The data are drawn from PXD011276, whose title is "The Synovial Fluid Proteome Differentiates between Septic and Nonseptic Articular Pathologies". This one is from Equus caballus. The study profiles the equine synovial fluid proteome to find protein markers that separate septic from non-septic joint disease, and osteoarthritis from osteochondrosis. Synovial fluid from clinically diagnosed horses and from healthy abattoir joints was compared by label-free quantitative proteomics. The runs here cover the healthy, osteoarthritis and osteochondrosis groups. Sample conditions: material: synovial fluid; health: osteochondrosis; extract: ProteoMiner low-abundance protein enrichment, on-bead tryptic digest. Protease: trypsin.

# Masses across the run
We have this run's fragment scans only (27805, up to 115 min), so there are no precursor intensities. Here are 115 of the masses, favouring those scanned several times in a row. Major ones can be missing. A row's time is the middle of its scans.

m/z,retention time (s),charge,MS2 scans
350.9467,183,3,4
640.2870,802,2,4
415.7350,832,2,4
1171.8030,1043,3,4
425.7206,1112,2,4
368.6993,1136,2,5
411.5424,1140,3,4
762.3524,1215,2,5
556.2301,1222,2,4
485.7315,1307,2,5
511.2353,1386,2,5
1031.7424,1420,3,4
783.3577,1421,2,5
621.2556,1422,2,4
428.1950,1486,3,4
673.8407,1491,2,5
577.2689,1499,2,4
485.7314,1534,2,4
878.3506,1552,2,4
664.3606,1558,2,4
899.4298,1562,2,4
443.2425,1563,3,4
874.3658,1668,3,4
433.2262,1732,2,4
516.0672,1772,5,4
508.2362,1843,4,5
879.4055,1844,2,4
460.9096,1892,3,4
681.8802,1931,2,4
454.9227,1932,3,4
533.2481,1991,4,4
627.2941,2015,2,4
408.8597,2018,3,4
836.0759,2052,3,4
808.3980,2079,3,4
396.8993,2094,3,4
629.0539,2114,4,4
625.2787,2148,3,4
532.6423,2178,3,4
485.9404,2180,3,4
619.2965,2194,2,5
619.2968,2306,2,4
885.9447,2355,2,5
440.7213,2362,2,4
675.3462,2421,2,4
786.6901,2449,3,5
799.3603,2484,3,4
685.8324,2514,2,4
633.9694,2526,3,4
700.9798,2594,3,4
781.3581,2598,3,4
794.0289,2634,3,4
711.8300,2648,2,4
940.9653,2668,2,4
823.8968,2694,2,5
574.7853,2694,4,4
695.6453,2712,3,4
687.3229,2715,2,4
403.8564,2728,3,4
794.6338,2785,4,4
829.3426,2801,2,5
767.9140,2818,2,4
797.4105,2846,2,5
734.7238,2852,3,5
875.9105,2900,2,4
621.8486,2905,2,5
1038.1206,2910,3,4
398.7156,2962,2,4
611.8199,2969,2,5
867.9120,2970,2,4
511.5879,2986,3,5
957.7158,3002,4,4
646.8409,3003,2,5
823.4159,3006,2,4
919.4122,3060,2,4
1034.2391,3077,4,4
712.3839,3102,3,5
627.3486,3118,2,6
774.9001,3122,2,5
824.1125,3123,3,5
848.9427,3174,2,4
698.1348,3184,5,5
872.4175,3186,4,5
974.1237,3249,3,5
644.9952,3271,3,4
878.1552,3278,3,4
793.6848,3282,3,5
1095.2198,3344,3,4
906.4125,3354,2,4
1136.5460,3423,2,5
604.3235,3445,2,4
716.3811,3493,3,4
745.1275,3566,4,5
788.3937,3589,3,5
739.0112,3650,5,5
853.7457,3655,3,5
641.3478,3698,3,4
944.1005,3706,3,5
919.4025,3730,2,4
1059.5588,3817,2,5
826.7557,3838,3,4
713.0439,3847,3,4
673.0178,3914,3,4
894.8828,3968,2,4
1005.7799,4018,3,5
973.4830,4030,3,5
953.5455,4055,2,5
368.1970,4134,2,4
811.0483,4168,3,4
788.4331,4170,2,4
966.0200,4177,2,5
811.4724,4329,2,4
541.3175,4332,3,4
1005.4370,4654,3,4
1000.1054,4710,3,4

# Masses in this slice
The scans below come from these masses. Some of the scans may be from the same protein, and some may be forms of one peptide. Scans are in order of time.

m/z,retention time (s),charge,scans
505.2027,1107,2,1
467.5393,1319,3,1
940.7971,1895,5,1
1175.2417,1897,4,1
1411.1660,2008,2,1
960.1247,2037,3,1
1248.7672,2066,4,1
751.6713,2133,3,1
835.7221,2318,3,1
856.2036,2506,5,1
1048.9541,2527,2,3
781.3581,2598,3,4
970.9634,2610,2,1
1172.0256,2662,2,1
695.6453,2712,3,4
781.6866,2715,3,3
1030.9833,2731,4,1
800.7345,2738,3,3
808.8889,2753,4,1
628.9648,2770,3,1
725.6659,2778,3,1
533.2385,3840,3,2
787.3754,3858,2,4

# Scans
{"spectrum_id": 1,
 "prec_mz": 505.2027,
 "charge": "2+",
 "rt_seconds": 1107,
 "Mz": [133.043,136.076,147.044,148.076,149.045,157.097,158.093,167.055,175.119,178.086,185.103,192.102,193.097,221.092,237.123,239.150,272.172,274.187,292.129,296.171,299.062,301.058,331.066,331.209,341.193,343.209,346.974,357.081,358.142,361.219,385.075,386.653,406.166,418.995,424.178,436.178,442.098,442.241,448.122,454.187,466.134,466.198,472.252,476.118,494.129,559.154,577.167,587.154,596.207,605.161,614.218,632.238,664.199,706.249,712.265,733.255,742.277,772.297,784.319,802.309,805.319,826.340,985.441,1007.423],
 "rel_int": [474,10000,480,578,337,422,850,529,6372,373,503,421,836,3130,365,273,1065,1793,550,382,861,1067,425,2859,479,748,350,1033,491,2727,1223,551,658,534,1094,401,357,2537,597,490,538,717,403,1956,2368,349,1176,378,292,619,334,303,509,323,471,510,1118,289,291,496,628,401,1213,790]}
Suggested sequence: unidentified

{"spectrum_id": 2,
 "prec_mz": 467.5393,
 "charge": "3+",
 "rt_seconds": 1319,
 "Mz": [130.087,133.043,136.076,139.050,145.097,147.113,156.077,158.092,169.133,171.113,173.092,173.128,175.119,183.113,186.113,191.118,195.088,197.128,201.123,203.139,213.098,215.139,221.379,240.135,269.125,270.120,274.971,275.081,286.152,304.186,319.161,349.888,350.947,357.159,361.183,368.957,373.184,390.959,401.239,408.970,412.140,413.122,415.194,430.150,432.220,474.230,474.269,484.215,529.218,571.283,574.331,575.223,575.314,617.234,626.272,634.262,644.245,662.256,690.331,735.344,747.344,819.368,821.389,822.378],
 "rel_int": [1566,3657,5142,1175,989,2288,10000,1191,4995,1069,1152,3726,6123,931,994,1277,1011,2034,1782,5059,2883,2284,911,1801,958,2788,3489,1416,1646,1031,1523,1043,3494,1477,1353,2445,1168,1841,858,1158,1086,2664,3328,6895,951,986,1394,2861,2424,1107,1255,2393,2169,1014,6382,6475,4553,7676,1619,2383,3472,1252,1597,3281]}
Suggested sequence: REEC[Carbamidomethyl]SIPVC[Carbamidomethyl]GGH (confident)
From: Prothrombin (F2, F7BFJ1)
Peak annotations:
133.043,imm. C(cam)
156.077,y1+
195.088,y2-H2O+
213.098,y2+
269.125,b2-NH3+
270.120,y3+
275.081,C[Carbamidomethyl]GG internal
286.152,b2+
357.159,PVC[Carbamidomethyl] internal
412.140,y4-H2O+
415.194,b3+
430.150,y4+
529.218,y5+
575.223,b4+
626.272,y6+
634.262,a5+
644.245,b5-H2O+
662.256,b5+

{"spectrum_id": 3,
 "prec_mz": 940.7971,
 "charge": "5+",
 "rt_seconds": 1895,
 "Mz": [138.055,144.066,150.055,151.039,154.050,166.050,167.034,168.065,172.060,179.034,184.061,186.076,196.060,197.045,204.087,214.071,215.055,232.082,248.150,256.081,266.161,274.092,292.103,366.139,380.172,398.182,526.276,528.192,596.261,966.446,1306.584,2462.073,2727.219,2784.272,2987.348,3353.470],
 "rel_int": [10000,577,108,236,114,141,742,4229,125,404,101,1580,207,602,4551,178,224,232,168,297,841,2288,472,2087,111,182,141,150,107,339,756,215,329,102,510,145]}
Suggested sequence: none found

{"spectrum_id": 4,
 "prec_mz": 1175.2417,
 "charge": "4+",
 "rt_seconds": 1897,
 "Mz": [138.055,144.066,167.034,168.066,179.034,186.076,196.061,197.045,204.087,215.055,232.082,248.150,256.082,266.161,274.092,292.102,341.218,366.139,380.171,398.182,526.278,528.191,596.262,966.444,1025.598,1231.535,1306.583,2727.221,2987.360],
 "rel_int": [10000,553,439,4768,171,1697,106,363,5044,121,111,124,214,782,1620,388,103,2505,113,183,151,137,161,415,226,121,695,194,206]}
Suggested sequence: unidentified

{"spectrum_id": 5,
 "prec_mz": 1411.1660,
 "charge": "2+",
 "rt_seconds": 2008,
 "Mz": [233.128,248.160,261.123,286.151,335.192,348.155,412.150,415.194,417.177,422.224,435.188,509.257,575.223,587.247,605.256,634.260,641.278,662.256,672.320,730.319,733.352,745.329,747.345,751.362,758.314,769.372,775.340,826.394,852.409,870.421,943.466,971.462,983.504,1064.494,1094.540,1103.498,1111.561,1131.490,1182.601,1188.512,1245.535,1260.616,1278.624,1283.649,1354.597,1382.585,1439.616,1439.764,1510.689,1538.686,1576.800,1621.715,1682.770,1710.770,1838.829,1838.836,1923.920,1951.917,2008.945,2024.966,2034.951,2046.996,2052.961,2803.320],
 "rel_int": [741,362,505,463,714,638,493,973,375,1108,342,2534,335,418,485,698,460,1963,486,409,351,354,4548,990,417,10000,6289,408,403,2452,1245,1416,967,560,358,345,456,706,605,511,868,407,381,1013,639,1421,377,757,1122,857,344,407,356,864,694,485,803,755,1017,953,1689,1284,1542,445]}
Relative to scan 2, this peptide measures about 1420.72 Da heavier. Recurring here: that scan's b2+, b3+, b4+ and b5+. Shifted by that mass: scan 2's y1+ to 1576.800 (y15+ here), y6+ to 2046.996 (y20+ here).
Suggested sequence: REEC[Carbamidomethyl]SIPVC[Carbamidomethyl]GGHGVTAQLTPYSSSTK (confident)
From: Prothrombin (F2, F7BFJ1)
Peak annotations:
233.128,PY-CO internal
248.160,y2+
261.123,PY internal
286.151,b2+
335.192,y3+
348.155,PYS internal
415.194,b3+
422.224,y4+
435.188,PYSS internal
509.257,y5+
575.223,b4+
634.260,a5+
662.256,b5+
672.320,y6+
747.345,a6+
751.362,y7-H2O+
758.314,b6-NH3+
769.372,y7+
775.340,b6+
852.409,y8-H2O+
870.421,y8+
943.466,a8+
971.462,b8+
983.504,y9+
1094.540,y10-NH3+
1103.498,a9+
1111.561,y10+
1131.490,b9+
1182.601,y11+
1188.512,b10+
1245.535,b11+
1283.649,y12+
1354.597,a12+
1382.585,b12+
1439.616,b13+
1510.689,a14+
1538.686,b14+
1576.800,y15+
1621.715,b15-H2O+
1682.770,a16+
1710.770,b16+
1838.829,b17+
1923.920,a18+
1951.917,b18+
2024.966,a19+
2034.951,b19-H2O+
2046.996,y20+
2052.961,b19+

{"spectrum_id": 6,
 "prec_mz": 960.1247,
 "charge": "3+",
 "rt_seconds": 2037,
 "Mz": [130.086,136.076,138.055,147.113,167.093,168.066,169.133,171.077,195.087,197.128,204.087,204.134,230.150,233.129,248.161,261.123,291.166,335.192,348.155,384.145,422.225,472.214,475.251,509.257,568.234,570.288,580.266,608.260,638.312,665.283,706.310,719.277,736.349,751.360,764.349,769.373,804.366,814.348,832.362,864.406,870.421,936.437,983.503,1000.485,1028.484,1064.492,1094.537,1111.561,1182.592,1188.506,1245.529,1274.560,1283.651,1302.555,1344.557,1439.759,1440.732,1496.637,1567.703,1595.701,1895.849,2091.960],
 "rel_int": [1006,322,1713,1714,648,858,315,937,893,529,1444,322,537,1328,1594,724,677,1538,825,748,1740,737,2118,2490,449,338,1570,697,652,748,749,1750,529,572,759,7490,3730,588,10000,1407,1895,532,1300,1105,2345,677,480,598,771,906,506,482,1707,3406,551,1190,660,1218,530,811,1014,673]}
Compared with scan 5, this peptide measures about 57.03 Da heavier. Shared peaks include scan 5's y4+, y5+, y7+, y8+, y9+, y10+, y11+ and y12+. Moved by the same mass: scan 5's b5+ to 719.277, b6+ to 832.362, b8+ to 1028.484, b9+ to 1188.506, b10+ to 1245.529.
Suggested sequence: [Carbamidomethyl]-REEC[Carbamidomethyl]SIPVC[Carbamidomethyl]GGHGVTAQLTPYSSSTK (leaning)
From: Prothrombin (F2, F7BFJ1), if the peptide is right
Peak annotations:
130.086,y1-NH3+
136.076,imm. Y
147.113,y1+
167.093,GH-CO internal
169.133,PV-CO internal
195.087,GH internal
197.128,PV internal
230.150,y2-H2O+
233.129,PY-CO internal
248.161,y2+
261.123,PY internal
335.192,y3+
348.155,PYS internal
422.225,y4+
472.214,b3+
509.257,y5+
608.260,PVC[Carbamidomethyl]GGH internal
719.277,b5+
751.360,y7-H2O+
769.373,y7+
804.366,a6+
814.348,b6-H2O+
832.362,b6+
870.421,y8+
983.503,y9+
1000.485,a8+
1028.484,b8+
1094.537,y10-NH3+
1111.561,y10+
1182.592,y11+
1188.506,b9+
1245.529,b10+
1274.560,a11+
1283.651,y12+
1302.555,b11+
1496.637,b13+
1567.703,a14+
1595.701,b14+
1895.849,b17+
2091.960,b19-H2O+

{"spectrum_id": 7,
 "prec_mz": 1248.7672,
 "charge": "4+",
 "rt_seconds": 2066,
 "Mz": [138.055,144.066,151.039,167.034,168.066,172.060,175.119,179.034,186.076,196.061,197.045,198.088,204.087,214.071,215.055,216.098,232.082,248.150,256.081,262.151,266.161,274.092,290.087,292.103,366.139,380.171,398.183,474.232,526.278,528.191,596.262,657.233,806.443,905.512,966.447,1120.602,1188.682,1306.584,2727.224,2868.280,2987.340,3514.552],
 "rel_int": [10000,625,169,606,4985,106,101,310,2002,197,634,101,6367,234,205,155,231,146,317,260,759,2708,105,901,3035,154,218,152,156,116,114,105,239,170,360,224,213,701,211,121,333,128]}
Suggested sequence: YPHKPEINC[Carbamidomethyl]TTHPGADLQENFC[Carbamidomethyl]R plus an N-glycan near 2206 Da; its composition is open, taking the precursor as the M+2 isotope peak (fairly confident)
From: Prothrombin (F2, F7BFJ1)
Peak annotations:
138.055,ox HexNAc fragment
144.066,ox HexNAc fragment
168.066,ox HexNAc-2H2O
175.119,y1+
186.076,ox HexNAc-H2O
204.087,ox HexNAc
266.161,HK internal
274.092,ox NeuAc-H2O
292.103,ox NeuAc
366.139,ox HexHexNAc
380.171,b3-H2O+
398.183,b3+
526.278,b4+
528.191,ox Hex2HexNAc
596.262,y4+
657.233,ox HexHexNAcNeuAc
966.447,y7+
1306.584,y11+
2987.340,Y1+
3514.552,Y4+

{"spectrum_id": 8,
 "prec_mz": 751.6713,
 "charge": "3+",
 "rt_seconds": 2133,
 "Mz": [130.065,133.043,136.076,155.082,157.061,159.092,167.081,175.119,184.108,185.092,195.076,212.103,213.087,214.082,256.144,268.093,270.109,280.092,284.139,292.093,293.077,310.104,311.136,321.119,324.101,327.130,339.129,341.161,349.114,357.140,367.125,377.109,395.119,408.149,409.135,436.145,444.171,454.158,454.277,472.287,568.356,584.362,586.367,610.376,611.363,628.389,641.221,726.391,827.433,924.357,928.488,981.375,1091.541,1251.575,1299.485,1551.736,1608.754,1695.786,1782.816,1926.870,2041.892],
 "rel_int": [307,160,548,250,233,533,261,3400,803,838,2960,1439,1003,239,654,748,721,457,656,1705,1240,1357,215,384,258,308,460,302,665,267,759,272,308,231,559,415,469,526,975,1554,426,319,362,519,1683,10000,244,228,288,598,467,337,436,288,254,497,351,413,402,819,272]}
Suggested sequence: NPDGSSSGPWC[Carbamidomethyl]YTTDPTVRR (fairly confident)
From: Prothrombin (F2, F7BFJ1)
Peak annotations:
133.043,imm. C(cam)
136.076,imm. Y
155.082,GP internal
159.092,imm. W
175.119,y1+
184.108,a2+
185.092,PD-CO internal
195.076,b2-NH3+
212.103,b2+
213.087,PD internal
256.144,PW-CO internal
270.109,PDG internal
284.139,PW internal
310.104,b3-NH3+
324.101,C[Carbamidomethyl]Y internal
327.130,b3+
341.161,GPW internal
357.140,PDGS internal
367.125,b4-NH3+
444.171,PWC[Carbamidomethyl] internal
454.158,b5-NH3+
454.277,PTVR internal
610.376,y5-H2O+
611.363,y5-NH3+
628.389,y5+
726.391,y6-NH3+
827.433,y7-NH3+
928.488,y8-NH3+
1091.541,y9-NH3+
1251.575,y10-NH3+
1551.736,y12+
1608.754,y13+
1695.786,y14+
1782.816,y15+
1926.870,y17+
2041.892,y18+

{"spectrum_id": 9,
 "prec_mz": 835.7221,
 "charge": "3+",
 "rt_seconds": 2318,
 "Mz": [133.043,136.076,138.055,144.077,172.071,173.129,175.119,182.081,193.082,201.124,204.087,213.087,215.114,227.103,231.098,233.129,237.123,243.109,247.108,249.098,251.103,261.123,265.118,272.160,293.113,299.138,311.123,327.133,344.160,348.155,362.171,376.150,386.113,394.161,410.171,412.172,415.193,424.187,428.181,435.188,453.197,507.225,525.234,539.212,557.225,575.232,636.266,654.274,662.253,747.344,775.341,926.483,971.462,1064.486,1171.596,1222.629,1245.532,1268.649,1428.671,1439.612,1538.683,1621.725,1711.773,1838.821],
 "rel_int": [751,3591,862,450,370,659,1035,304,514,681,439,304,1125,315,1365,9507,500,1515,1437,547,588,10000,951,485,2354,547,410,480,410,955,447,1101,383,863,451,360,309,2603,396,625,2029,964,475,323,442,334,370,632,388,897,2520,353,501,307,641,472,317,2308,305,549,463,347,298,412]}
Compared with scan 5, the neutral mass is about 316.17 Da lighter. Recurring here: that scan's b3+, b5+, b6+, b8+, b11+, b13+, b14+ and b17+. Moved by the same mass: that scan's y5+ to 193.082 (y2+ here), y7+ to 453.197 (y4+ here).
Suggested sequence: REEC[Carbamidomethyl]SIPVC[Carbamidomethyl]GGHGVTAQLTPYSS (confident)
From: Prothrombin (F2, F7BFJ1)
Peak annotations:
133.043,imm. C(cam)
136.076,imm. Y
193.082,y2+
415.193,b3+
428.181,b7-NH3++
435.188,y4-H2O+
453.197,y4+
662.253,b5+
747.344,a6+
775.341,b6+
971.462,b8+
1245.532,b11+
1439.612,b13+
1538.683,b14+
1621.725,b15-H2O+
1838.821,b17+

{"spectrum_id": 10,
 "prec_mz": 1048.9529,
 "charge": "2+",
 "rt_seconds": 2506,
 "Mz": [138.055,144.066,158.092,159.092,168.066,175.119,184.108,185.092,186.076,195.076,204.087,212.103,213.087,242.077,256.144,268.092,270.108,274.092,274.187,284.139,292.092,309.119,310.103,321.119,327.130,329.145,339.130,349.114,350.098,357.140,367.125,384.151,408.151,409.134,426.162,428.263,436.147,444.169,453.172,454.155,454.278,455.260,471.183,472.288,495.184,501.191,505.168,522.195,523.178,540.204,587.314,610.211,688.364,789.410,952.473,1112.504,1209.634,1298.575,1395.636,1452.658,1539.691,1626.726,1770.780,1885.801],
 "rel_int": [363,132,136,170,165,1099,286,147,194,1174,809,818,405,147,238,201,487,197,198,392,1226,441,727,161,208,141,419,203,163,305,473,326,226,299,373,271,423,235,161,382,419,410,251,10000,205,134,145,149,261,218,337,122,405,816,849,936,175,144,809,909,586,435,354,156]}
Compared with scan 8, this peptide measures about 156.10 Da lighter. The peaks in common include scan 8's b2+, b3+ and y1+. Shifted by that mass: that scan's y5+ to 472.288 (y4+ here), y12+ to 1395.636 (y11+ here), y13+ to 1452.658 (y12+ here), y14+ to 1539.691 (y13+ here), y15+ to 1626.726 (y14+ here).
Suggested sequence: NPDGSSSGPWC[Carbamidomethyl]YTTDPTVR (confident)
From: Prothrombin (F2, F7BFJ1)
Peak annotations:
158.092,y1-NH3+
159.092,imm. W
175.119,y1+
184.108,a2+
185.092,PD-CO internal
195.076,b2-NH3+
212.103,b2+
213.087,PD internal
256.144,PW-CO internal
270.108,PDG internal
274.187,y2+
284.139,PW internal
309.119,b3-H2O+
310.103,b3-NH3+
327.130,b3+
329.145,SSGP internal
357.140,PDGS internal
367.125,b4-NH3+
384.151,b4+
444.169,PWC[Carbamidomethyl] internal
453.172,b5-H2O+
454.155,b5-NH3+
454.278,y4-H2O+
455.260,y4-NH3+
471.183,b5+
472.288,y4+
501.191,GPWC[Carbamidomethyl] internal
540.204,b6-H2O+
587.314,y5+
688.364,y6+
789.410,y7+
952.473,y8+
1112.504,y9+
1298.575,y10+
1395.636,y11+
1452.658,y12+
1539.691,y13+
1626.726,y14+
1770.780,y16+
1885.801,y17+

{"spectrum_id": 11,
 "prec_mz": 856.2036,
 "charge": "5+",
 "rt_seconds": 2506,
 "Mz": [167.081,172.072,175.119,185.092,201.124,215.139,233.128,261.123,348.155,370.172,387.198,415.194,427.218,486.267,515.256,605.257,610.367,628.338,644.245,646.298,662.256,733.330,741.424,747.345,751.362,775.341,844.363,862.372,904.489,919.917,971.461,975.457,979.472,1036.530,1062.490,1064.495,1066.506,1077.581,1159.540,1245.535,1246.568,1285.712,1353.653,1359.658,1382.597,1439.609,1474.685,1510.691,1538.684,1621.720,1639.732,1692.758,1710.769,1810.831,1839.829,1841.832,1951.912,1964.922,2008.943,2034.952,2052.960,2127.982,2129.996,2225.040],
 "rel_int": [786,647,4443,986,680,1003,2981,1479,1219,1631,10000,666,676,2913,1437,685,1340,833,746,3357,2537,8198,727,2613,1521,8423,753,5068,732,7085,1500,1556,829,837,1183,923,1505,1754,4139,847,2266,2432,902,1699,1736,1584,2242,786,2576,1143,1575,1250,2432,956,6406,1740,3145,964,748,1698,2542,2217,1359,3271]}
Relative to scan 5, this peptide measures about 1455.66 Da heavier. Recurring here: that scan's b8+, b11+, b12+, b13+, b14+, b16+, b18+ and b19+. Shifted by that mass: that scan's y5+ to 1964.922 (y18+ here), y6+ to 2127.982 (y19+ here), y7+ to 2225.040 (y20+ here).
Suggested sequence: REEC[Carbamidomethyl]SIPVC[Carbamidomethyl]GGHGVTAQLTPYSSSTKN[Deamidated]LSPSLESC[Carbamidomethyl]VPDR (confident)
From: Prothrombin (F2, F7BFJ1)
Peak annotations:
167.081,SP-H2O internal
175.119,y1+
185.092,SP internal
201.124,SI internal
215.139,LT internal
233.128,PY-CO internal
261.123,PY internal
348.155,PYS internal
370.172,y3-NH3+
387.198,y3+
415.194,b3+
427.218,PSLE internal
486.267,y4+
644.245,b5-H2O+
646.298,y5+
662.256,b5+
733.330,y6+
747.345,a6+
775.341,b6+
844.363,y7-H2O+
862.372,y7+
919.917,b17++
971.461,b8+
975.457,y8+
1062.490,y9+
1064.495,y19++
1066.506,b20-H2O++
1159.540,y10+
1245.535,b11+
1246.568,y11+
1359.658,y12+
1382.597,b12+
1439.609,b13+
1474.685,y13+
1510.691,a14+
1538.684,b14+
1621.720,b15-H2O+
1639.732,b15+
1692.758,b16-H2O+
1710.769,b16+
1951.912,b18+
1964.922,y18+
2034.952,b19-H2O+
2052.960,b19+
2127.982,y19+
2225.040,y20+

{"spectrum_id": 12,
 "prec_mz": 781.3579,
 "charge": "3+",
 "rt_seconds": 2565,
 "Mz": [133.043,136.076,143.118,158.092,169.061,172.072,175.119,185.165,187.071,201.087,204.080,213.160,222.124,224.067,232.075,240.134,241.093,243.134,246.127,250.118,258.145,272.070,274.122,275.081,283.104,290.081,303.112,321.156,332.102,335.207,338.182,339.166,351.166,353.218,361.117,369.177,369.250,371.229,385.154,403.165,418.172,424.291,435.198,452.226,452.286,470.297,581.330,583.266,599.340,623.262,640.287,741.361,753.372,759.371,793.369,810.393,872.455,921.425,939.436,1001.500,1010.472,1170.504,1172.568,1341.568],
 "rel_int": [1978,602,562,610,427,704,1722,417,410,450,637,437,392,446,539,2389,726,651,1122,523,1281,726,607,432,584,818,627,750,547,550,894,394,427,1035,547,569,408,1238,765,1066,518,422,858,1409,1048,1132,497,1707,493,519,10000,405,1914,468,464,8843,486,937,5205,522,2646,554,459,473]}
Suggested sequence: EKLVEC[Carbamidomethyl]LEGNC[Carbamidomethyl]AEGLGMNYR (confident)
From: Prothrombin (F2, F7BFJ1)
Peak annotations:
133.043,imm. C(cam)
136.076,imm. Y
158.092,y1-NH3+
169.061,EG-H2O internal
172.072,GN internal
175.119,y1+
185.165,LV-CO internal
187.071,EG internal
201.087,AE internal
204.080,C[Carbamidomethyl]A-CO internal
213.160,LV internal
232.075,C[Carbamidomethyl]A internal
240.134,b2-H2O+
243.134,LE internal
246.127,C[Carbamidomethyl]L-CO internal
258.145,b2+
272.070,EC[Carbamidomethyl]-H2O internal
274.122,C[Carbamidomethyl]L internal
275.081,NC[Carbamidomethyl] internal
290.081,EC[Carbamidomethyl] internal
303.112,GMN internal
321.156,y2-NH3+
332.102,GNC[Carbamidomethyl] internal
338.182,y2+
353.218,b3-H2O+
361.117,C[Carbamidomethyl]AE internal
371.229,b3+
385.154,EC[Carbamidomethyl]L-H2O internal
403.165,EC[Carbamidomethyl]L internal
435.198,y3-NH3+
452.226,y3+
452.286,b4-H2O+
470.297,b4+
581.330,b5-H2O+
583.266,y4+
599.340,b5+
623.262,y5-NH3+
640.287,y5+
741.361,b6-H2O+
753.372,y6+
759.371,b6+
793.369,y7-NH3+
810.393,y7+
872.455,b7+
921.425,y8-H2O+
939.436,y8+
1001.500,b8+
1010.472,y9+
1170.504,y10+
1172.568,b10+
1341.568,y12+

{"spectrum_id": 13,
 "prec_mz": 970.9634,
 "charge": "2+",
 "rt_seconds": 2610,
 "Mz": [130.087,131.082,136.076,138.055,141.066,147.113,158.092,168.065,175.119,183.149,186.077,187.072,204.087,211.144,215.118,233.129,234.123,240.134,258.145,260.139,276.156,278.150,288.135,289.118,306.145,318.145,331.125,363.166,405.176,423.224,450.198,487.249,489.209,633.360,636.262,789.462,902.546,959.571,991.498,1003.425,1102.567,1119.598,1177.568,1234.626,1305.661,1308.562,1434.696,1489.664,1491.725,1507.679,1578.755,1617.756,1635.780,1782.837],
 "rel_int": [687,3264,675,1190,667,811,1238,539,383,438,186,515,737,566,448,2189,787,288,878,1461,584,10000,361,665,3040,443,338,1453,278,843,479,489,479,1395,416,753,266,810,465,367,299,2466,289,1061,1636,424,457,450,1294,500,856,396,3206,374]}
Suggested sequence: [Carbamidomethyl]-TFGSGEADC[Carbamidomethyl]GLRPLFEK (fairly confident)
From: Prothrombin (F2, F7BFJ1)
Peak annotations:
130.087,y1-NH3+
131.082,a1+
147.113,y1+
183.149,PL-CO internal
187.072,GE internal
211.144,PL internal
258.145,y2-H2O+
276.156,y2+
278.150,a2+
288.135,b2-H2O+
306.145,b2+
331.125,GSGE internal
363.166,b3+
423.224,y3+
450.198,b4+
489.209,b5-H2O+
633.360,y5+
636.262,b6+
789.462,y6+
902.546,y7+
959.571,y8+
1102.567,y9-NH3+
1119.598,y9+
1234.626,y10+
1305.661,y11+
1308.562,b12+
1434.696,y12+
1491.725,y13+
1578.755,y14+
1617.756,y15-H2O+
1635.780,y15+
1782.837,y16+

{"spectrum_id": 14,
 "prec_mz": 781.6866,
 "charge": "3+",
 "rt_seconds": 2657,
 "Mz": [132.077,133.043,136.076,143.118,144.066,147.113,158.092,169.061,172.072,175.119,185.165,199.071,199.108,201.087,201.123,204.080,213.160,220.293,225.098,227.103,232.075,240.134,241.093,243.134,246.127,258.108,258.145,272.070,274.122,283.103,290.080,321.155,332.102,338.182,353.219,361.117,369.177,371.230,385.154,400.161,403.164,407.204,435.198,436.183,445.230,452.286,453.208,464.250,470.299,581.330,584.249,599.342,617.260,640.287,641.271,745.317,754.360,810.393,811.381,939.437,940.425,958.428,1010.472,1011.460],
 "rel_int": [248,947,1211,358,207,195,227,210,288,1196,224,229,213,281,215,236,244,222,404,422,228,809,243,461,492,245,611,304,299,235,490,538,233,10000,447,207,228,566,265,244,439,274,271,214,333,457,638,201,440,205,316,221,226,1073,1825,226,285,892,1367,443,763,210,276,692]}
Compared with scan 12, the neutral mass is about 0.99 Da heavier. The peaks in common include that scan's b2+, b3+, b4+, b5+, y1+ and y2+. Shifted by that mass: that scan's y3+ to 453.208, y4+ to 584.249, y5+ to 641.271, y6+ to 754.360, y7+ to 811.381.
Suggested sequence: EKLVEC[Carbamidomethyl]LEGNC[Carbamidomethyl]AEGLGMN[Deamidated]YR (confident)
From: Prothrombin (F2, F7BFJ1)
Peak annotations:
133.043,imm. C(cam)
136.076,imm. Y
158.092,y1-NH3+
172.072,GN internal
175.119,y1+
185.165,LV-CO internal
201.087,AE internal
204.080,C[Carbamidomethyl]A-CO internal
213.160,LV internal
232.075,C[Carbamidomethyl]A internal
240.134,b2-H2O+
243.134,LE internal
246.127,C[Carbamidomethyl]L-CO internal
258.108,AEG internal
258.145,b2+
272.070,EC[Carbamidomethyl]-H2O internal
274.122,C[Carbamidomethyl]L internal
290.080,EC[Carbamidomethyl] internal
321.155,y2-NH3+
332.102,GNC[Carbamidomethyl] internal
338.182,y2+
353.219,b3-H2O+
361.117,C[Carbamidomethyl]AE internal
371.230,b3+
385.154,EC[Carbamidomethyl]L-H2O internal
403.164,EC[Carbamidomethyl]L internal
435.198,y3-H2O+
436.183,y3-NH3+
452.286,b4-H2O+
453.208,y3+
470.299,b4+
581.330,b5-H2O+
584.249,y4+
599.342,b5+
641.271,y5+
754.360,y6+
811.381,y7+
940.425,y8+
1011.460,y9+

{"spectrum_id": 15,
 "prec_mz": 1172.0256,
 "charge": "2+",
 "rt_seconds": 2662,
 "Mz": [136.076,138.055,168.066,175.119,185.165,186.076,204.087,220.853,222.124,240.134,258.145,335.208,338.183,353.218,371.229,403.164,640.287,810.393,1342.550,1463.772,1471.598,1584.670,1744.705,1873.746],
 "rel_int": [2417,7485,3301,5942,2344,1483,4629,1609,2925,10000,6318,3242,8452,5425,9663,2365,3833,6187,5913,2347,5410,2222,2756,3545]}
Same neutral mass as scan 14, in a different charge state and at about the same time. A modification may sit on another residue here, which would move the fragments between the two sites. The peaks in common include that scan's b2+, b3+, y1+ and y2+.
Suggested sequence: EKLVEC[Carbamidomethyl]LEGN[Deamidated]C[Carbamidomethyl]AEGLGMNYR (leaning)
From: Prothrombin (F2, F7BFJ1), if the peptide is right
Peak annotations:
136.076,imm. Y
175.119,y1+
240.134,b2-H2O+
258.145,b2+
338.183,y2+
353.218,b3-H2O+
371.229,b3+
403.164,EC[Carbamidomethyl]L internal
640.287,y5+
810.393,y7+
1342.550,y12+
1471.598,y13+
1584.670,y14+
1744.705,y15+
1873.746,y16+

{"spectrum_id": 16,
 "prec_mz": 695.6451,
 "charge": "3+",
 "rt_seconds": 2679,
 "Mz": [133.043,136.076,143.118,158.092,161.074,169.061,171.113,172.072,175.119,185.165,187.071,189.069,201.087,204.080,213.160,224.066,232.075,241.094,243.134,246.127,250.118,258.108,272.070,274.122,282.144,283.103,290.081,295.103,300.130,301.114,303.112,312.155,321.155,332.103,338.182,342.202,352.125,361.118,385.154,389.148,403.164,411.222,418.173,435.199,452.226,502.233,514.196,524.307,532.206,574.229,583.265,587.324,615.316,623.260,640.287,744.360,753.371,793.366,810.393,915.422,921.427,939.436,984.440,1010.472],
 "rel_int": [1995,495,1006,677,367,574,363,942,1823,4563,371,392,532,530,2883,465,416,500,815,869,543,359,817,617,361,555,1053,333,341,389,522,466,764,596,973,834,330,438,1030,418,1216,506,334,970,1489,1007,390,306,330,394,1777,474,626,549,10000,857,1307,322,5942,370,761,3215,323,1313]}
Against scan 12, the neutral mass is about 257.14 Da lighter. Recurring here: that scan's y2+, y3+, y4+, y5+, y6+, y7+, y8+ and y9+. Moved by the same mass: scan 12's b4+ to 213.160 (b2+ here), b5+ to 342.202 (b3+ here), b6+ to 502.233 (b4+ here), b7+ to 615.316 (b5+ here), b8+ to 744.360 (b6+ here).
Suggested sequence: LVEC[Carbamidomethyl]LEGNC[Carbamidomethyl]AEGLGMNYR (confident)
From: Prothrombin (F2, F7BFJ1)
Peak annotations:
133.043,imm. C(cam)
136.076,imm. Y
143.118,GL-CO internal
158.092,y1-NH3+
161.074,GM-CO internal
169.061,EG-H2O internal
171.113,GL internal
172.072,GN internal
175.119,y1+
185.165,a2+
187.071,EG internal
189.069,GM internal
201.087,AE internal
204.080,C[Carbamidomethyl]A-CO internal
213.160,b2+
232.075,C[Carbamidomethyl]A internal
243.134,LE internal
246.127,C[Carbamidomethyl]L-CO internal
258.108,AEG internal
272.070,EC[Carbamidomethyl]-H2O internal
274.122,C[Carbamidomethyl]L internal
283.103,EGN-H2O internal
290.081,EC[Carbamidomethyl] internal
301.114,EGN internal
303.112,GMN internal
321.155,y2-NH3+
332.103,GNC[Carbamidomethyl] internal
338.182,y2+
342.202,b3+
361.118,C[Carbamidomethyl]AE internal
385.154,EC[Carbamidomethyl]L-H2O internal
389.148,VEC[Carbamidomethyl] internal
403.164,EC[Carbamidomethyl]L internal
435.199,y3-NH3+
452.226,y3+
502.233,b4+
532.206,EC[Carbamidomethyl]LE internal
583.265,y4+
587.324,a5+
615.316,b5+
623.260,y5-NH3+
640.287,y5+
744.360,b6+
753.371,y6+
793.366,y7-NH3+
810.393,y7+
915.422,b8+
921.427,y8-H2O+
939.436,y8+
1010.472,y9+

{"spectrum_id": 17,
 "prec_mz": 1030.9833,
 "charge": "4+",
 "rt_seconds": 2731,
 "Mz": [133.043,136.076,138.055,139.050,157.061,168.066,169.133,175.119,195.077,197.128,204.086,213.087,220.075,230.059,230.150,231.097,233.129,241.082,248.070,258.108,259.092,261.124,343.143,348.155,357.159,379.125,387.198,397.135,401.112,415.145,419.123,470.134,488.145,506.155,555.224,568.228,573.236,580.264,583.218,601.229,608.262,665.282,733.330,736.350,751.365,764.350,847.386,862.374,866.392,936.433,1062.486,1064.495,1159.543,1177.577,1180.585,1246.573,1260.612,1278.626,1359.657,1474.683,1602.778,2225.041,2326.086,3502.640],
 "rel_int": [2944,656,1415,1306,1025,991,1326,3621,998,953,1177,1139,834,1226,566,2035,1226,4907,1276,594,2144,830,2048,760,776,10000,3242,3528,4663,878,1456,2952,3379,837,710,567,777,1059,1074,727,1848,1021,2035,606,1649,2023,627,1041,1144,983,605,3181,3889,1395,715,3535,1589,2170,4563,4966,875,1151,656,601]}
Compared with scan 11, the neutral mass is about 156.08 Da lighter. Recurring here: scan 11's y7+, y9+, y10+, y11+, y12+, y13+, y19++ and y20+.
Suggested sequence: EEC[Carbamidomethyl]SIPVC[Carbamidomethyl]GGHGVTAQLTPYSSSTKN[Deamidated]LSPSLESC[Carbamidomethyl]VPDR (fairly confident)
From: Prothrombin (F2, F7BFJ1)
Peak annotations:
133.043,imm. C(cam)
136.076,imm. Y
169.133,PV-CO internal
175.119,y1+
197.128,PV internal
213.087,PD internal
220.075,C[Carbamidomethyl]S-CO internal
230.059,C[Carbamidomethyl]S-H2O internal
230.150,TK internal
231.097,a2+
233.129,PY-CO internal
241.082,b2-H2O+
248.070,C[Carbamidomethyl]S internal
259.092,b2+
261.124,PY internal
348.155,PYS internal
357.159,PVC[Carbamidomethyl] internal
387.198,y3+
401.112,b3-H2O+
419.123,b3+
488.145,b4-H2O+
506.155,b4+
601.229,b5-H2O+
608.262,PVC[Carbamidomethyl]GGH internal
733.330,y6+
862.374,y7+
1062.486,y9+
1064.495,y19++
1159.543,y10+
1246.573,y11+
1359.657,y12+
1474.683,y13+
1602.778,y14+
2225.041,y20+
2326.086,y21+
3502.640,y33+

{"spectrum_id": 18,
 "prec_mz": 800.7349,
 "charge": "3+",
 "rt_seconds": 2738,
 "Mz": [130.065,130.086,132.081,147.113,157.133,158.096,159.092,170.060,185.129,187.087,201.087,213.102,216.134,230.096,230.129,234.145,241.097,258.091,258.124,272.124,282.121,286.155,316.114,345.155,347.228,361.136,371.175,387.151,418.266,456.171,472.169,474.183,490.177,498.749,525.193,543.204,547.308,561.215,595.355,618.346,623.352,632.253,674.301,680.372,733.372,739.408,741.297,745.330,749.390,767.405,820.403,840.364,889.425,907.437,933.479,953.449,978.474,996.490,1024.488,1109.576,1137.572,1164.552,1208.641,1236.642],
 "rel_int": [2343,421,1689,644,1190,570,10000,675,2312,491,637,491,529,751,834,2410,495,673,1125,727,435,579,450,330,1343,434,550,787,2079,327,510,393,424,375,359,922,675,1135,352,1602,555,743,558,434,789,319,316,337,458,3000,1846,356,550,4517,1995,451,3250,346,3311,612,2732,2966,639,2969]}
Suggested sequence: LAVTTHGSPC[Carbamidomethyl]LVWASSDAEALSK (confident)
From: Prothrombin (F2, F7BFJ1)
Peak annotations:
130.086,y1-NH3+
147.113,y1+
157.133,a2+
159.092,imm. W
185.129,b2+
201.087,AE internal
216.134,y2-H2O+
230.096,PC[Carbamidomethyl]-CO internal
230.129,WA-CO internal
234.145,y2+
258.091,PC[Carbamidomethyl] internal
258.124,WA internal
272.124,AEA internal
282.121,HGS internal
286.155,VW internal
316.114,DAE internal
345.155,WAS internal
347.228,y3+
361.136,ASSD internal
371.175,PC[Carbamidomethyl]L internal
387.151,DAEA internal
418.266,y4+
547.308,y5+
595.355,a6+
618.346,y6+
623.352,b6+
680.372,b7+
733.372,y7+
739.408,a8+
749.390,b8-H2O+
767.405,b8+
820.403,y8+
889.425,y17++
907.437,y9+
978.474,y10+
996.490,a10+
1024.488,b10+
1109.576,a11+
1137.572,b11+
1164.552,y11+
1208.641,a12+
1236.642,b12+

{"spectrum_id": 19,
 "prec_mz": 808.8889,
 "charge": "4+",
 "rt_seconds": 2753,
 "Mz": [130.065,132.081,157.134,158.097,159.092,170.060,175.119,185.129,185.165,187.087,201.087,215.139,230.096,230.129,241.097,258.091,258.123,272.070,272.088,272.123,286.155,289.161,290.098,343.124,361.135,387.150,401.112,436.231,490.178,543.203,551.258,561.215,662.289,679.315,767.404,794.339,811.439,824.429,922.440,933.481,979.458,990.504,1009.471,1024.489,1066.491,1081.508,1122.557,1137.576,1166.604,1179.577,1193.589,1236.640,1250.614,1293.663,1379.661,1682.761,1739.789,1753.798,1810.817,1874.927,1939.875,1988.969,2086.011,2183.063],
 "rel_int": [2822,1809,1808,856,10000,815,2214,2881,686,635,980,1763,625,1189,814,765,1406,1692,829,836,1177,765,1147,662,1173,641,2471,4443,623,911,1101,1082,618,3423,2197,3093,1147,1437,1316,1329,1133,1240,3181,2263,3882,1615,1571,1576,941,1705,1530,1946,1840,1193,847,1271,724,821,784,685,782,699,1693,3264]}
Suggested sequence: LAVTTHGSPC[Carbamidomethyl]LVWASSDAEALSK[Carbamidomethyl]DQDFNR (tentative); or LAVTTHGSPC[Carbamidomethyl]LVWASSDAE[Carbamidomethyl]ALSKDQDFNR (doubtful)
These differ only in where the modification sits.
From: Prothrombin (F2, F7BFJ1), if the peptide is right
Peak annotations (best match):
157.134,a2+
159.092,imm. W
175.119,y1+
185.129,b2+
201.087,AE internal
230.096,PC[Carbamidomethyl]-CO internal
230.129,WA-CO internal
258.091,PC[Carbamidomethyl] internal
258.123,WA internal
272.088,SSD-H2O internal
272.123,AEA internal
286.155,VW internal
289.161,y2+
290.098,SSD internal
361.135,ASSD internal
387.150,DAEA internal
436.231,y3+
551.258,y4+
662.289,y5-NH3+
679.315,y5+
767.404,b8+
794.339,y6+
979.458,y7+
1024.489,b10+
1066.491,y8+
1137.576,b11+
1179.577,y9+
1236.640,b12+
1250.614,y10+
1379.661,y11+
1739.789,y15+
1810.817,y16+

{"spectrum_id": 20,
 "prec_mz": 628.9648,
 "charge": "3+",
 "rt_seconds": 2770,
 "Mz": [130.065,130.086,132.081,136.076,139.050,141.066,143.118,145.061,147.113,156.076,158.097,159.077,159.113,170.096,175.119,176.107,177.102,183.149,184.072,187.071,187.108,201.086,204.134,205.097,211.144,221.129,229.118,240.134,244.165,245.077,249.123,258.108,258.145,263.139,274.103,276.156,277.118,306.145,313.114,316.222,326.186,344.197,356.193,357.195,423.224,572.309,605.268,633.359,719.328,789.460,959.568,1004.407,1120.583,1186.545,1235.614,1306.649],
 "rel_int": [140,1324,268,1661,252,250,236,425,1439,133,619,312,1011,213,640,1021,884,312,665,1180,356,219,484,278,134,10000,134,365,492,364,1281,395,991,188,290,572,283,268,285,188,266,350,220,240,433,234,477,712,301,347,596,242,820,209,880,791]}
Suggested sequence: unidentified

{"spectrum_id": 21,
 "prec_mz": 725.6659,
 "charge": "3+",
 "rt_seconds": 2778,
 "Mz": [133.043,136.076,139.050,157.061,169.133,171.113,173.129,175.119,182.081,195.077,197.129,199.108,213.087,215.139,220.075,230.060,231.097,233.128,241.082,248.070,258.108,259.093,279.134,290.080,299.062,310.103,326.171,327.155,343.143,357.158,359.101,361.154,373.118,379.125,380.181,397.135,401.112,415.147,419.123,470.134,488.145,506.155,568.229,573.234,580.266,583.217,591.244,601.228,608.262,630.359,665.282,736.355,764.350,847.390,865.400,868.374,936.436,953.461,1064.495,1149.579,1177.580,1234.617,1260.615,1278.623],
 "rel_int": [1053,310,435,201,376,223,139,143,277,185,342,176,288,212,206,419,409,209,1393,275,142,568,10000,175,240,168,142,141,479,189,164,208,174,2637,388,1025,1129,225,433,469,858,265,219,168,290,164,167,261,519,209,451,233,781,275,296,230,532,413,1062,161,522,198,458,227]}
Compared with scan 17, the neutral mass is about 1945.93 Da lighter. Recurring here: scan 17's b2+, b3+ and b4+.
Suggested sequence: EEC[Carbamidomethyl]SIPVC[Carbamidomethyl]GGHGVTAQLTPY (fairly confident)
From: Prothrombin (F2, F7BFJ1)
Peak annotations:
133.043,imm. C(cam)
136.076,imm. Y
169.133,PV-CO internal
171.113,TP-CO internal
182.081,y1+
197.129,PV internal
199.108,TP internal
215.139,LT internal
220.075,C[Carbamidomethyl]S-CO internal
230.060,C[Carbamidomethyl]S-H2O internal
231.097,a2+
241.082,b2-H2O+
248.070,C[Carbamidomethyl]S internal
259.093,b2+
279.134,y2+
290.080,EC[Carbamidomethyl] internal
343.143,C[Carbamidomethyl]SI-H2O internal
357.158,PVC[Carbamidomethyl] internal
361.154,C[Carbamidomethyl]SI internal
380.181,y3+
401.112,b3-H2O+
419.123,b3+
488.145,b4-H2O+
506.155,b4+
601.228,b5-H2O+
608.262,PVC[Carbamidomethyl]GGH internal

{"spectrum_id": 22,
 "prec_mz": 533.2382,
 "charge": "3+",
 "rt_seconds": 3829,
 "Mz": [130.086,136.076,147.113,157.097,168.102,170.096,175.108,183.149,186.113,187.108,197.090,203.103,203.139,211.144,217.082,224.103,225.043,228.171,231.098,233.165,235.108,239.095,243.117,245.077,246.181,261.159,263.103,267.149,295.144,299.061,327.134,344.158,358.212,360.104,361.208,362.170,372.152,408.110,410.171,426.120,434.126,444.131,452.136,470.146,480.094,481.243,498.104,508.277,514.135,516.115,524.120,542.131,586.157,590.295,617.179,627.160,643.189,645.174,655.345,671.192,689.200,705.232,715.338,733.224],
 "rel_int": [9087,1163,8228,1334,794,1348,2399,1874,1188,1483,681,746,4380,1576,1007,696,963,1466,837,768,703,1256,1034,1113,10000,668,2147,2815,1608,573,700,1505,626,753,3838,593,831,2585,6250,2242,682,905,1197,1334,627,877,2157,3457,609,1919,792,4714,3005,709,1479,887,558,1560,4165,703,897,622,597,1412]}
Suggested sequence: TTDEDFPLFFDVK + an aluminium ion in place of three protons (+23.958 Da) (site open) (fairly confident)
From: Prothrombin (F2, F7BFJ1)
Peak annotations:
130.086,y1-NH3+
147.113,y1+
175.108,a2+
203.103,b2+
228.171,y2-H2O+
246.181,y2+
358.212,FPL internal
361.208,y3+
362.170,FDV internal
410.171,FFD internal
508.277,y4+
586.157,b5+
655.345,y5+
705.232,a6+
733.224,b6+

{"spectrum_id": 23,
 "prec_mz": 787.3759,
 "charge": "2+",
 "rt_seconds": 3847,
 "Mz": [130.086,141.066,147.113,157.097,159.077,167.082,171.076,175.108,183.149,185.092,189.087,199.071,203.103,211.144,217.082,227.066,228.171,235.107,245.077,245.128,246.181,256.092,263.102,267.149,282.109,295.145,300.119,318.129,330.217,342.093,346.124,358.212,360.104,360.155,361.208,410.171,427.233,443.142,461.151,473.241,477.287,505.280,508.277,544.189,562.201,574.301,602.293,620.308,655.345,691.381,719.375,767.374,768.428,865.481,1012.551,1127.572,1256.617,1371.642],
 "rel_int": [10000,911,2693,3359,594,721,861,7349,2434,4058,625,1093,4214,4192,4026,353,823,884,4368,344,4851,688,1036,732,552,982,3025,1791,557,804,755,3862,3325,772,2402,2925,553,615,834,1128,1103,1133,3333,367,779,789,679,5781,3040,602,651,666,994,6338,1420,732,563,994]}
Compared with scan 22, the neutral mass is about 23.96 Da lighter. Shared peaks include that scan's b2+, y1+, y2+, y3+, y4+ and y5+. Moved by the same mass: scan 22's b5+ to 562.201.
Suggested sequence: TTDEDFPLFFDVK (confident)
From: Prothrombin (F2, F7BFJ1)
Peak annotations:
130.086,y1-NH3+
147.113,y1+
175.108,a2+
183.149,PL-CO internal
185.092,b2-H2O+
189.087,TD-CO internal
199.071,TD-H2O internal
203.103,b2+
211.144,PL internal
217.082,TD internal
227.066,DE-H2O internal
228.171,y2-H2O+
235.107,DF-CO internal
245.077,DE internal
245.128,FP internal
246.181,y2+
263.102,DF internal
267.149,FF-CO internal
295.145,FF internal
300.119,b3-H2O+
318.129,b3+
342.093,DED-H2O internal
346.124,TDE internal
358.212,FPL internal
360.104,DED internal
360.155,DFP internal
361.208,y3+
410.171,FFD internal
461.151,TDED internal
473.241,DFPL internal
505.280,FPLF internal
508.277,y4+
544.189,b5-H2O+
562.201,b5+
620.308,PLFFD internal
655.345,y5+
719.375,PLFFDV internal
768.428,y6+
865.481,y7+
1012.551,y8+
1127.572,y9+
1256.617,y10+
1371.642,y11+

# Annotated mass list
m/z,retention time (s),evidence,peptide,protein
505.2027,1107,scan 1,no label,-
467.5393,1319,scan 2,REEC[Carbamidomethyl]SIPVC[Carbamidomethyl]GGH,Prothrombin (F7BFJ1)
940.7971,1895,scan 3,no label,-
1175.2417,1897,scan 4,no label,-
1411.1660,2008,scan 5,REEC[Carbamidomethyl]SIPVC[Carbamidomethyl]GGHGVTAQLTPYSSSTK,Prothrombin (F7BFJ1)
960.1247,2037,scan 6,[Carbamidomethyl]-REEC[Carbamidomethyl]SIPVC[Carbamidomethyl]GGHGVTAQLTPYSSSTK (uncertain),"Prothrombin (F7BFJ1), if the peptide is right"
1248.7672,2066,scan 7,"YPHKPEINC[Carbamidomethyl]TTHPGADLQENFC[Carbamidomethyl]R with an N-glycan of about 2206 Da, composition not settled, taking the precursor as the M+2 isotope peak",Prothrombin (F7BFJ1)
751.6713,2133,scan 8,NPDGSSSGPWC[Carbamidomethyl]YTTDPTVRR,Prothrombin (F7BFJ1)
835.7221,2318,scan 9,REEC[Carbamidomethyl]SIPVC[Carbamidomethyl]GGHGVTAQLTPYSS,Prothrombin (F7BFJ1)
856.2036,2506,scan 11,REEC[Carbamidomethyl]SIPVC[Carbamidomethyl]GGHGVTAQLTPYSSSTKN[Deamidated]LSPSLESC[Carbamidomethyl]VPDR,Prothrombin (F7BFJ1)
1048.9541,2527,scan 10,NPDGSSSGPWC[Carbamidomethyl]YTTDPTVR,Prothrombin (F7BFJ1)
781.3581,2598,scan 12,EKLVEC[Carbamidomethyl]LEGNC[Carbamidomethyl]AEGLGMNYR,Prothrombin (F7BFJ1)
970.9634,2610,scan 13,[Carbamidomethyl]-TFGSGEADC[Carbamidomethyl]GLRPLFEK,Prothrombin (F7BFJ1)
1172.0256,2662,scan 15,EKLVEC[Carbamidomethyl]LEGN[Deamidated]C[Carbamidomethyl]AEGLGMNYR (uncertain),"Prothrombin (F7BFJ1), if the peptide is right"
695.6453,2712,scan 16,LVEC[Carbamidomethyl]LEGNC[Carbamidomethyl]AEGLGMNYR,Prothrombin (F7BFJ1)
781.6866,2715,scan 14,EKLVEC[Carbamidomethyl]LEGNC[Carbamidomethyl]AEGLGMN[Deamidated]YR,Prothrombin (F7BFJ1)
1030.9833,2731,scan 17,EEC[Carbamidomethyl]SIPVC[Carbamidomethyl]GGHGVTAQLTPYSSSTKN[Deamidated]LSPSLESC[Carbamidomethyl]VPDR,Prothrombin (F7BFJ1)
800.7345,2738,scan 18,LAVTTHGSPC[Carbamidomethyl]LVWASSDAEALSK,Prothrombin (F7BFJ1)
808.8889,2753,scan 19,LAVTTHGSPC[Carbamidomethyl]LVWASSDAEALSK[Carbamidomethyl]DQDFNR (only a guess),"Prothrombin (F7BFJ1), if the peptide is right"
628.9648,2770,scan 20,no label,-
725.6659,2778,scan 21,EEC[Carbamidomethyl]SIPVC[Carbamidomethyl]GGHGVTAQLTPY,Prothrombin (F7BFJ1)
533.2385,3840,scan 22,TTDEDFPLFFDVK with an aluminium ion in place of three protons (+23.958 Da); the site is not settled,Prothrombin (F7BFJ1)
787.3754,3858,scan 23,TTDEDFPLFFDVK,Prothrombin (F7BFJ1)

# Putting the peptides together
- Scans 2, 5, 7, 8, 9, 10, 11, 12, 13, 14, 16, 17, 18, 21, 22 and 23: 14 peptides of Prothrombin (F2, F7BFJ1). These scans cover residues 99-118, 137-217, 225-247 and 315-344 of its 622 residues. Scans 6, 15 and 19 may belong here too.